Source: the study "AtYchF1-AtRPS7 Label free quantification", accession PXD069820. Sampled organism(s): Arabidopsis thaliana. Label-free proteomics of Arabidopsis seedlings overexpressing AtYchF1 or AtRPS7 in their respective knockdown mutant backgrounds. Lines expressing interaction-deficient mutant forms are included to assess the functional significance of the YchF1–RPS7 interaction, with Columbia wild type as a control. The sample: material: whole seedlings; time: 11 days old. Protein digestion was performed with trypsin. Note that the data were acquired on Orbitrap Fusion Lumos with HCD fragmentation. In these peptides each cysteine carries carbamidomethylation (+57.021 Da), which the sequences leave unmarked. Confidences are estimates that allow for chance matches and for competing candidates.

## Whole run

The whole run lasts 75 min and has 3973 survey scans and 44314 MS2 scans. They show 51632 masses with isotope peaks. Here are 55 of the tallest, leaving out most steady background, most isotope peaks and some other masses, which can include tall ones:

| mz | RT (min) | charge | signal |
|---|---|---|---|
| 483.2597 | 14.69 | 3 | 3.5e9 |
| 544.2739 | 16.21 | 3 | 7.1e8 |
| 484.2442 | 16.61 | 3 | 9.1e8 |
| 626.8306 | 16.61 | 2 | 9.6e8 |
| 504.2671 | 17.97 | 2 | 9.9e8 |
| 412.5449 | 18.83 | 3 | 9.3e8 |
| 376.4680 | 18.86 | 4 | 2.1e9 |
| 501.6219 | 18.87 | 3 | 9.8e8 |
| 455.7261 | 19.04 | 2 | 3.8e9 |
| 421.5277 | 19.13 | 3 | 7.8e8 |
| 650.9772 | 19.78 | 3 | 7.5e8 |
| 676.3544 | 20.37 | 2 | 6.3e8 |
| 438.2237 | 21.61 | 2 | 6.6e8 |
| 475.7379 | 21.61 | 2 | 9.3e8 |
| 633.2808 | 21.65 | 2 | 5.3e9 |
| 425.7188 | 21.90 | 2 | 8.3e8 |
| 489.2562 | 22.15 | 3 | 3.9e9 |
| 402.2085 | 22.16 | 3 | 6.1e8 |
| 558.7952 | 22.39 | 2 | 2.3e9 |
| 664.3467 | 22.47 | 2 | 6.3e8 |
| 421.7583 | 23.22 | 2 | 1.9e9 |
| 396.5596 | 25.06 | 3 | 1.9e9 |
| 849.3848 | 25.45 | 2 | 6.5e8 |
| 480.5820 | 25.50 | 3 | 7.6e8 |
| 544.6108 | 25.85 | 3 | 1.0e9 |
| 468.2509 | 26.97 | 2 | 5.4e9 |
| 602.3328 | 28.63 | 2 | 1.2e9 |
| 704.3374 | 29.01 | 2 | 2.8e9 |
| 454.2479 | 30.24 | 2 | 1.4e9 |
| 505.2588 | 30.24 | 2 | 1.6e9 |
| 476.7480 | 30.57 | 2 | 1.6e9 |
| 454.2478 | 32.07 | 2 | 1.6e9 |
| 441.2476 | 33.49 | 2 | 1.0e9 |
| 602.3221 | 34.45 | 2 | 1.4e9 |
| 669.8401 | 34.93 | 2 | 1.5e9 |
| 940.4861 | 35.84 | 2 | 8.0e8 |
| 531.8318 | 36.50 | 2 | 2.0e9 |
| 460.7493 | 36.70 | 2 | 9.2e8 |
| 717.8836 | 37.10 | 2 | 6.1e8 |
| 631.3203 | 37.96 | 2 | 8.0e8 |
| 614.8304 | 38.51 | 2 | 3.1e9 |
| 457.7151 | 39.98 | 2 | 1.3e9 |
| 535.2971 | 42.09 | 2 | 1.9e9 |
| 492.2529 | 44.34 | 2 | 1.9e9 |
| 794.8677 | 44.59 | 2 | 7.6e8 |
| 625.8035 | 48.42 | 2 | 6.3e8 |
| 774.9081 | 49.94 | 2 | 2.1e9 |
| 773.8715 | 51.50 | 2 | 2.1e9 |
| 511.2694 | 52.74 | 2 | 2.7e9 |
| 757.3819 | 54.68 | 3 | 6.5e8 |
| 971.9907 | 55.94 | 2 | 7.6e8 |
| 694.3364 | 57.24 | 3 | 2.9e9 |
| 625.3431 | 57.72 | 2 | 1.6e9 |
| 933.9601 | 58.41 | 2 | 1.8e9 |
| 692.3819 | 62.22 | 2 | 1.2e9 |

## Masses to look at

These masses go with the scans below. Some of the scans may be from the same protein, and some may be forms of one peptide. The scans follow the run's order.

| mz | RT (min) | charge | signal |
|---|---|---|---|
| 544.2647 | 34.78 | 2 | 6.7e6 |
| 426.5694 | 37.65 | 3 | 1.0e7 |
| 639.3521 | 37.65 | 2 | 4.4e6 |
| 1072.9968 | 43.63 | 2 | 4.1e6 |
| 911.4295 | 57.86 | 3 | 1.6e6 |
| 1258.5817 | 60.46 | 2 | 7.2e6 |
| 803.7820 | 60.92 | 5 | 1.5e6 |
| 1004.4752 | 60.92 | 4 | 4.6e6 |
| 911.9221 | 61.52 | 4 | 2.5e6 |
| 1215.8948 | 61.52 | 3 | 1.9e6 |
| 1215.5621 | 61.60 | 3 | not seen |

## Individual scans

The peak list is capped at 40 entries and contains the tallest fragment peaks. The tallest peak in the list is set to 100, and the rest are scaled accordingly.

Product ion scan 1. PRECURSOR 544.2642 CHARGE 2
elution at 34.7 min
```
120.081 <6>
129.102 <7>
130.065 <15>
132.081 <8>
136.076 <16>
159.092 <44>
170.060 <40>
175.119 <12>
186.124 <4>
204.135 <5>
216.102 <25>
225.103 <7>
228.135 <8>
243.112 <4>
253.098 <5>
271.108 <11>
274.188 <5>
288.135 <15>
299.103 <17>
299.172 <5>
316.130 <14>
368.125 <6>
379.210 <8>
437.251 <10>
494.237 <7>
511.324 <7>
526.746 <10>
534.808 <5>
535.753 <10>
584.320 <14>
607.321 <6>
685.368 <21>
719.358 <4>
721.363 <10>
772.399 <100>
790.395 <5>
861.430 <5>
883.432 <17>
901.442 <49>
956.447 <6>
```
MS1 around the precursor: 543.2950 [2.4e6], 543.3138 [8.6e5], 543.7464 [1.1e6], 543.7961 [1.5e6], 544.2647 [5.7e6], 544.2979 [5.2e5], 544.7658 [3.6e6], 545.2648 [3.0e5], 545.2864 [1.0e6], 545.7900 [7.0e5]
Proposed sequence: WESTFYVR
Posterior probability: 0.99
Protein: 1-aminocyclopropane-1-carboxylate oxidase 2 (ACO2, Q41931)
Peak annotations:
120.08  immonium F
136.08  immonium Y
159.09  immonium W
175.12  y1
274.19  y2
288.14  a2
316.13  b2
437.25  y3
535.75  precursor-NH3 2+
584.32  y4
685.37  y5
772.40  y6
883.43  y7-H2O
901.44  y7

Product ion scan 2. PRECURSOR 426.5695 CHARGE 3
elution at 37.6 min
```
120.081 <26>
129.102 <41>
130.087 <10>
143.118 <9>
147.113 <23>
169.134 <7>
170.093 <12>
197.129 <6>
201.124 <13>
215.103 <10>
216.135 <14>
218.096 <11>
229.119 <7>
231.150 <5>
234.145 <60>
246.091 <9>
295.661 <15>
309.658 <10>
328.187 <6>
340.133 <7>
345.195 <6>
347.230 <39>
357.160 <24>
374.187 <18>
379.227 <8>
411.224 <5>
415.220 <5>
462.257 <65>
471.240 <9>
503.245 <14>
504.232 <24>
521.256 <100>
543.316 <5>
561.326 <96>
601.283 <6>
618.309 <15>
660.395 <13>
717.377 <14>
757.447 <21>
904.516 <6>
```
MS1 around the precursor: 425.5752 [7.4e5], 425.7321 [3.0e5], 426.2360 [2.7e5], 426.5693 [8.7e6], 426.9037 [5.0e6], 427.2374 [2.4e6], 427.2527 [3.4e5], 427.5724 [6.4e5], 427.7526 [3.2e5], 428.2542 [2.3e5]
Proposed sequence: NMKFPVVDLSK
Posterior probability: 0.99
Protein: 1-aminocyclopropane-1-carboxylate oxidase 2 (ACO2, Q41931)
Peak annotations:
120.08  immonium F
129.10  y1-H2O
130.09  y1-NH3
147.11  y1
169.13  PV-CO internal
197.13  PV internal
201.12  LS internal
215.10  VD internal
216.14  y2-H2O
218.10  a2
229.12  DL internal
234.15  y2
246.09  b2
309.66  b5 2+
328.19  VDL internal
347.23  y3
357.16  b3-NH3
374.19  b3
379.23  y7 2+
411.22  PVVD internal
415.22  VDLS internal
462.26  y4
503.25  b4-H2O
504.23  b4-NH3
521.26  b4
543.32  y5-H2O
561.33  y5
601.28  b5-NH3
618.31  b5
660.40  y6
717.38  b6
757.45  y7
904.52  y8

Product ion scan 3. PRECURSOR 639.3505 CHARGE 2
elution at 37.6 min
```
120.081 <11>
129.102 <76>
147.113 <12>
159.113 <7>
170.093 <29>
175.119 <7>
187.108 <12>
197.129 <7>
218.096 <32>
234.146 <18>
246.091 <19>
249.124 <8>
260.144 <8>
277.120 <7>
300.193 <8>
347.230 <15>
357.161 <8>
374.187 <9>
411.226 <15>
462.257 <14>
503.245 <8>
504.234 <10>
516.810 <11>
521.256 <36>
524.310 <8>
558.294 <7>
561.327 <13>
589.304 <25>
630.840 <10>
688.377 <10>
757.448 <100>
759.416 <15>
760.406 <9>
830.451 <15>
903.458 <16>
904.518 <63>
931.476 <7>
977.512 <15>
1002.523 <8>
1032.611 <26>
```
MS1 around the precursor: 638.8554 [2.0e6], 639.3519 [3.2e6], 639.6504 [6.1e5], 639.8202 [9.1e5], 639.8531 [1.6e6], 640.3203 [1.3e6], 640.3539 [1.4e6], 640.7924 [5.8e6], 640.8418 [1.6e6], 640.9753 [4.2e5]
Same neutral mass as scan 2, at another charge and at about the same time. The peaks in common include scan 2's b4, y1, y2, y3, y4, y5, y7 and y8.
Proposed sequence: NMKFPVVDLSK
Posterior probability: 0.99
Protein: 1-aminocyclopropane-1-carboxylate oxidase 2 (ACO2, Q41931)
Peak annotations:
120.08  immonium F
129.10  y1-H2O
147.11  y1
197.13  PV internal
218.10  a2
234.15  y2
246.09  b2
260.14  MK internal
347.23  y3
357.16  b3-NH3
374.19  b3
411.23  PVVD internal
462.26  y4
503.25  b4-H2O
504.23  b4-NH3
516.81  y9 2+
521.26  b4
524.31  PVVDL internal
561.33  y5
630.84  precursor-NH3 2+
757.45  y7
904.52  y8
931.48  b8
1032.61  y9
Probably co-isolated: SVLFAAVGTAGQR/2 at m/z 638.85, with y1 175.12, b2 187.11, b3 300.19, y6 589.30, y7 688.38, y8 759.42, y9 830.45

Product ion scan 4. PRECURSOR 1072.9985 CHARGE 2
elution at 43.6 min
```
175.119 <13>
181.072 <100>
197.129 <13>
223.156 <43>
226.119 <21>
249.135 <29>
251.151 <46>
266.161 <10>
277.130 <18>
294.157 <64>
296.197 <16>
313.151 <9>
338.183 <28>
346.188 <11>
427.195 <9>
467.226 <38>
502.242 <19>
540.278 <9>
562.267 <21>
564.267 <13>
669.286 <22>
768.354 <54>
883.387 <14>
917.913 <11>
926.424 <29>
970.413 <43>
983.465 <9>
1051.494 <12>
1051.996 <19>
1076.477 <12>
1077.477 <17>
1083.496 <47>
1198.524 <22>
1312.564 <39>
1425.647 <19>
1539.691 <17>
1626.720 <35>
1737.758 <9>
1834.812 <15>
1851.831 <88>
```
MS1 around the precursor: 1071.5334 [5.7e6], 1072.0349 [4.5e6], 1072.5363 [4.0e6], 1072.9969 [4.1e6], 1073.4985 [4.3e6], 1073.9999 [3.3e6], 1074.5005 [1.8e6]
Proposed sequence: [Carbamyl]-HLPQSNLNDISDVSDEYR
Posterior probability: 0.90
Protein: 1-aminocyclopropane-1-carboxylate oxidase 2 (ACO2, Q41931)
Peak annotations:
175.12  y1
181.07  b1
226.12  PQ internal
266.16  a2
294.16  b2
313.15  PQS internal
338.18  y2
427.20  PQSN internal
467.23  y3
502.24  b4-NH3
540.28  PQSNL internal
669.29  y5
768.35  y6
883.39  y7
917.91  y16-NH3 2+
926.42  y16 2+
970.41  y8
1083.50  y9
1198.52  y10
1312.56  y11
1425.65  y12
1539.69  y13
1626.72  y14
1737.76  y15-NH3
1834.81  y16-NH3
1851.83  y16

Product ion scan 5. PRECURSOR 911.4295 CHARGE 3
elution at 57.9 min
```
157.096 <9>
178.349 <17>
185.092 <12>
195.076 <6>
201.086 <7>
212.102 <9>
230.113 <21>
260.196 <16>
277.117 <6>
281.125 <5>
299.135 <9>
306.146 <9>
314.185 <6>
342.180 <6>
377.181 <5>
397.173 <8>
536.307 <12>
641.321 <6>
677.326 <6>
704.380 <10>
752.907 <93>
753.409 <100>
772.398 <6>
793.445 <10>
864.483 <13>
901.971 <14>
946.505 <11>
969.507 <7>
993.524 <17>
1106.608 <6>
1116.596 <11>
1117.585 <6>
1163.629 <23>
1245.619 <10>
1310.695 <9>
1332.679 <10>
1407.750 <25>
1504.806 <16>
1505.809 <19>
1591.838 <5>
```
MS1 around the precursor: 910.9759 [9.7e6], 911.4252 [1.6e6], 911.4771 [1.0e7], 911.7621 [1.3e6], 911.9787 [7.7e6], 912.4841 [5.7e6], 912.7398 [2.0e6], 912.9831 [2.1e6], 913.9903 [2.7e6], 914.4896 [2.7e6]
Proposed sequence: SKGLDNLETEVEDVDWESTFYVR picked at isotope +1
Posterior probability: 0.55
Protein: 1-aminocyclopropane-1-carboxylate oxidase 2 (ACO2, Q41931), if the peptide is right
Peak annotations:
772.40  y6

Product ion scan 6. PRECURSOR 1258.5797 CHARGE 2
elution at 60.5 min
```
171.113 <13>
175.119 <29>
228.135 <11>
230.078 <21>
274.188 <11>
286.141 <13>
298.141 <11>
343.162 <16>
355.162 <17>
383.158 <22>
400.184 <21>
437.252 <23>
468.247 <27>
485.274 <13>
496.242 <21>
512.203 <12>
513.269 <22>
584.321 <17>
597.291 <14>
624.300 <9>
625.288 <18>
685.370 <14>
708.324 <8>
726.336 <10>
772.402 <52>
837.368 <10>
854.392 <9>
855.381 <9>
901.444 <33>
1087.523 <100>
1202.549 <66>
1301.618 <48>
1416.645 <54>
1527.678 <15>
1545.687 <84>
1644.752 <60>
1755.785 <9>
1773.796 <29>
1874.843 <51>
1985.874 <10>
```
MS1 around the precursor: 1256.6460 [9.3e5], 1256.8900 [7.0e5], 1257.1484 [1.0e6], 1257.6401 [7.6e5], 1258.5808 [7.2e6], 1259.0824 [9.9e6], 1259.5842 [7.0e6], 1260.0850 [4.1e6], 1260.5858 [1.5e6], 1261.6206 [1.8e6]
Relative to scan 1, the neutral mass is about 1428.63 Da heavier. The peaks in common include scan 1's y1, y2, y3, y4, y5, y6 and y7.
Proposed sequence: GLDNLETEVEDVDWESTFYVR
Posterior probability: 0.99
Protein: 1-aminocyclopropane-1-carboxylate oxidase 2 (ACO2, Q41931)
Peak annotations:
171.11  b2
175.12  y1
228.14  NL internal
230.08  DN internal
274.19  y2
286.14  b3
343.16  LDN internal
383.16  b4-NH3
400.18  b4
437.25  y3
485.27  a5
496.24  b5-NH3
513.27  b5
584.32  y4
624.30  b6-H2O
625.29  b6-NH3
685.37  y5
726.34  b7-NH3
772.40  y6
854.39  b8-H2O
855.38  b8-NH3
901.44  y7
1087.52  y8
1202.55  y9
1301.62  y10
1416.65  y11
1527.68  y12-H2O
1545.69  y12
1644.75  y13
1755.79  y14-H2O
1773.80  y14
1874.84  y15
1985.87  y16-H2O

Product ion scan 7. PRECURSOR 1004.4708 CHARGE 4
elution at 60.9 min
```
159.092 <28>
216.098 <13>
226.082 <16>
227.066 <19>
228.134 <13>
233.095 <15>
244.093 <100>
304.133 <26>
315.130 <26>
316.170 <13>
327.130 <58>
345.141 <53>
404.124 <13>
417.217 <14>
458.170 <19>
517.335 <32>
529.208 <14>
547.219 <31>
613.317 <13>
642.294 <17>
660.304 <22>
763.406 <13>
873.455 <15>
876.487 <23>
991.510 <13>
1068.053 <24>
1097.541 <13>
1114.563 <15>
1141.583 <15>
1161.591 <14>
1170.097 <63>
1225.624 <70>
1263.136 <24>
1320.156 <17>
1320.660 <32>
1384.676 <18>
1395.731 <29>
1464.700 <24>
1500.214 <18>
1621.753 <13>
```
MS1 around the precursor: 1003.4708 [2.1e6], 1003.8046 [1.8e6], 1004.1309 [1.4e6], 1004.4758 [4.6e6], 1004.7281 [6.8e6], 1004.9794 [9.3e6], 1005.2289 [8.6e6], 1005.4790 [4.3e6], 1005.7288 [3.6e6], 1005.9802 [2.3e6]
Proposed sequence: DQTMALINEACENWGFFEIVNHGLPHDLMDKIEK
Posterior probability: 0.90
Protein: 1-aminocyclopropane-1-carboxylate oxidase 2 (ACO2, Q41931)
Peak annotations:
159.09  immonium W
216.10  a2
226.08  b2-H2O
227.07  b2-NH3
228.13  IN internal
233.10  TM internal
244.09  b2
304.13  TMA internal
315.13  NEA internal
316.17  MAL internal
327.13  b3-H2O
345.14  b3
404.12  CEN internal
417.22  TMAL internal
458.17  b4-H2O
517.34  y4
529.21  b5-H2O
547.22  b5
613.32  y10 2+
642.29  b6-H2O
660.30  b6
763.41  y6
873.46  y15 2+
876.49  y7
991.51  y8
1068.05  y18 2+
1141.58  y19 2+
1161.59  y20-NH3 2+
1170.10  y20 2+
1225.62  y10
1263.14  y21 2+
1320.16  y22 2+
1320.66  y22 2+ isotope
1384.68  y23 2+
1395.73  y12
1464.70  y24 2+
1500.21  y25 2+
1621.75  y27 2+

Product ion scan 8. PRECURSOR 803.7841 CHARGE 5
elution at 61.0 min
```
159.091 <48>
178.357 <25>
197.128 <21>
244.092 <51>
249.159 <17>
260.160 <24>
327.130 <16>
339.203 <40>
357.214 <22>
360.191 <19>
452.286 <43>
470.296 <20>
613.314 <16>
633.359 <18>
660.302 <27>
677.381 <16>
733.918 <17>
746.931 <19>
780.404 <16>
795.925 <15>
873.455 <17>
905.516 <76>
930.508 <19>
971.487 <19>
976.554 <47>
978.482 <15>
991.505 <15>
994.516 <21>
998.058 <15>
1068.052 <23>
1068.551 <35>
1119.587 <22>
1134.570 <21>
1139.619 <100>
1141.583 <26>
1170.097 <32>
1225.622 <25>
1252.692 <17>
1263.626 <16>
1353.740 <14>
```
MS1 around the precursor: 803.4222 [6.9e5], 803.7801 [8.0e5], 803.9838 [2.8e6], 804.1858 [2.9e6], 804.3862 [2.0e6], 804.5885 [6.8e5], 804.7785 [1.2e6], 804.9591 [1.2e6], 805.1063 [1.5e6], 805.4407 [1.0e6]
Same neutral mass as scan 7, at another charge and at about the same time. The peaks in common include scan 7's b6, y8, y10, y10 2+, y15 2+, y18 2+, y19 2+ and y20 2+.
Proposed sequence: DQTMALINEACENWGFFEIVNHGLPHDLMDKIEK
Posterior probability: 0.90
Protein: 1-aminocyclopropane-1-carboxylate oxidase 2 (ACO2, Q41931)
Peak annotations:
159.09  immonium W
244.09  b2
327.13  b3-H2O
357.21  DKI internal
613.31  y10 2+
660.30  b6
780.40  y20 3+
873.46  y15 2+
991.51  y8
994.52  y17 2+
1068.05  y18 2+
1068.55  y18 2+ isotope
1141.58  y19 2+
1170.10  y20 2+
1225.62  y10

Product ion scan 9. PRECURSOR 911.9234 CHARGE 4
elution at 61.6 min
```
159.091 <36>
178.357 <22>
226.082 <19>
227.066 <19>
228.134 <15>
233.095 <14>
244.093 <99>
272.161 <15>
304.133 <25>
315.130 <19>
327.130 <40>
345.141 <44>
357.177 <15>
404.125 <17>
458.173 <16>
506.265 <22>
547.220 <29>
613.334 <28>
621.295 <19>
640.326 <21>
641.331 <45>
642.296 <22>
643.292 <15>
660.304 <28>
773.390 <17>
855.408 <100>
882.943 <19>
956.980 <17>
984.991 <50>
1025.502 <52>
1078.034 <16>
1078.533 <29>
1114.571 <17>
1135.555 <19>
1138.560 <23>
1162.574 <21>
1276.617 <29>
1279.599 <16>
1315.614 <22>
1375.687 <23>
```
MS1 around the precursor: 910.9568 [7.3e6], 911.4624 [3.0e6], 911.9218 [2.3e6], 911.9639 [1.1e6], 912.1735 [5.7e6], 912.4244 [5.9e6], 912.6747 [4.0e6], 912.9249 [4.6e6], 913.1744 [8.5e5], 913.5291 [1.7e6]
Compared with scan 7, the neutral mass is about 370.19 Da lighter. The peaks in common include that scan's b2, b3, b5 and b6. Moved by the same mass, divided by the ion's charge: scan 7's y18 2+ to 882.94 (y15 2+ here), y20 2+ to 984.99 (y17 2+ here), y21 2+ to 1078.03 (y18 2+ here), y24 2+ to 1279.60 (y21 2+ here).
Proposed sequence: DQTMALINEACENWGFFEIVNHGLPHDLMDK
Posterior probability: 0.99
Protein: 1-aminocyclopropane-1-carboxylate oxidase 2 (ACO2, Q41931)
Peak annotations:
159.09  immonium W
226.08  b2-H2O
227.07  b2-NH3
228.13  IN internal
233.10  TM internal
244.09  b2
304.13  TMA internal
315.13  NEA internal
327.13  b3-H2O
345.14  b3
357.18  INE internal
404.13  CEN internal
458.17  b4-H2O
506.27  y4
547.22  b5
621.30  y5
642.30  b6-H2O
660.30  b6
773.39  b7
855.41  y7
882.94  y15 2+
984.99  y17 2+
1078.03  y18 2+
1078.53  y18 2+ isotope
1162.57  y10
1276.62  y11
1279.60  y21 2+
1375.69  y12

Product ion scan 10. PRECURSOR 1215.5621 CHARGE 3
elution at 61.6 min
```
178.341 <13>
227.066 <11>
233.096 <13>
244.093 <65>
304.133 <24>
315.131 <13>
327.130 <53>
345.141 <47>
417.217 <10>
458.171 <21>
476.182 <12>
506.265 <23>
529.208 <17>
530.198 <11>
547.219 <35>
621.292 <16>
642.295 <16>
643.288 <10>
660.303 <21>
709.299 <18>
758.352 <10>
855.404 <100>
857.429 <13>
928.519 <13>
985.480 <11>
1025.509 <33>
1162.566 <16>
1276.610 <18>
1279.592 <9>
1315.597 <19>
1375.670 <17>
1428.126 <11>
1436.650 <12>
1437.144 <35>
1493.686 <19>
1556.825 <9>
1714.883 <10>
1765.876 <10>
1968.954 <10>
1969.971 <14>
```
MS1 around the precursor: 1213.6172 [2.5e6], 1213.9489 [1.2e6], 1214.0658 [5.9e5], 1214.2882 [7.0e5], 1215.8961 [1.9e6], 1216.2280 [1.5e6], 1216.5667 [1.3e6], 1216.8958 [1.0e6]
Same neutral mass as scan 9, at another charge and at about the same time. Shared peaks include that scan's b6, y4, y5, y7, y10, y11, y12 and y21 2+.
Proposed sequence: DQTMALINEACENWGFFEIVNHGLPHDLMDK
Posterior probability: 0.99
Protein: 1-aminocyclopropane-1-carboxylate oxidase 2 (ACO2, Q41931)
Peak annotations:
227.07  b2-NH3
233.10  TM internal
244.09  b2
304.13  TMA internal
315.13  NEA internal
327.13  b3-H2O
345.14  b3
417.22  TMAL internal
458.17  b4-H2O
476.18  b4
506.27  y4
529.21  b5-H2O
530.20  b5-NH3
547.22  b5
621.29  y5
642.30  b6-H2O
660.30  b6
709.30  PHDLMD internal
758.35  y6
855.40  y7
1025.51  y9
1162.57  y10
1276.61  y11
1279.59  y21 2+
1375.67  y12
1428.13  y24-NH3 2+
1436.65  y24 2+
1437.14  y24 2+ isotope
1968.95  y17
1969.97  y17 isotope

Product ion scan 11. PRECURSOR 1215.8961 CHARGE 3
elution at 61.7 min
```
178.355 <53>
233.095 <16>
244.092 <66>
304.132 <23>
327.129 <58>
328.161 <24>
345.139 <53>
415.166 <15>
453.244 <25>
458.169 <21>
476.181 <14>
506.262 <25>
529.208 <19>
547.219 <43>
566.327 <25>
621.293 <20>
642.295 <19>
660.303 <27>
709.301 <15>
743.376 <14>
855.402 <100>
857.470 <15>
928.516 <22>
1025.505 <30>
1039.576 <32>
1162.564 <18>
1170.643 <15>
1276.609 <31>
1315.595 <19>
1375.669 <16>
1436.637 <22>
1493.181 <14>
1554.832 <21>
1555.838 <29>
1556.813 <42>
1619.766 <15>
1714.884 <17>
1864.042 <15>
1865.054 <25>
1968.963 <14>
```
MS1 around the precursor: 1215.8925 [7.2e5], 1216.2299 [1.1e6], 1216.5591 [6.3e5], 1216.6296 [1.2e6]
Proposed sequence: DQTMALINEACENWGFFEIVNHGLPHDLMDK picked at isotope +1
Posterior probability: 0.90
Protein: 1-aminocyclopropane-1-carboxylate oxidase 2 (ACO2, Q41931)
Peak annotations:
233.10  TM internal
244.09  b2
304.13  TMA internal
327.13  b3-H2O
345.14  b3
458.17  b4-H2O
476.18  b4
506.26  y4
529.21  b5-H2O
547.22  b5
621.29  y5
642.30  b6-H2O
660.30  b6
709.30  PHDLMD internal
855.40  y7
1025.51  y9
1162.56  y10
1276.61  y11
1375.67  y12
1436.64  y24 2+
1493.18  y25 2+
1968.96  y17

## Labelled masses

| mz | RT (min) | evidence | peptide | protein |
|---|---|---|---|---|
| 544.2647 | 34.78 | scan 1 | WESTFYVR | ACO2 |
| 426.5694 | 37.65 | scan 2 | NMKFPVVDLSK | ACO2 |
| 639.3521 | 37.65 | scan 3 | NMKFPVVDLSK | ACO2 |
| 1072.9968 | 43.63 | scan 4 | [Carbamyl]-HLPQSNLNDISDVSDEYR | ACO2 |
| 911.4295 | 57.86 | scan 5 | SKGLDNLETEVEDVDWESTFYVR picked at isotope +1 (uncertain) | ACO2, if the peptide is right |
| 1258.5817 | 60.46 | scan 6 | GLDNLETEVEDVDWESTFYVR | ACO2 |
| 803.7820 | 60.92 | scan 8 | DQTMALINEACENWGFFEIVNHGLPHDLMDKIEK | ACO2 |
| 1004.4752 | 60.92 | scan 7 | DQTMALINEACENWGFFEIVNHGLPHDLMDKIEK | ACO2 |
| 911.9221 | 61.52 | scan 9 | DQTMALINEACENWGFFEIVNHGLPHDLMDK | ACO2 |
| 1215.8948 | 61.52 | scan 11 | DQTMALINEACENWGFFEIVNHGLPHDLMDK picked at isotope +1 | ACO2 |
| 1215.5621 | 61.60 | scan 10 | DQTMALINEACENWGFFEIVNHGLPHDLMDK | ACO2 |

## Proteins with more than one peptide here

- Scans 1, 2, 3, 4, 6, 7, 8, 9, 10 and 11: 6 peptides of 1-aminocyclopropane-1-carboxylate oxidase 2 (ACO2, Q41931). These scans cover residues 4-14, 21-54 and 76-114 of its 320 residues. Scan 5 may belong here too.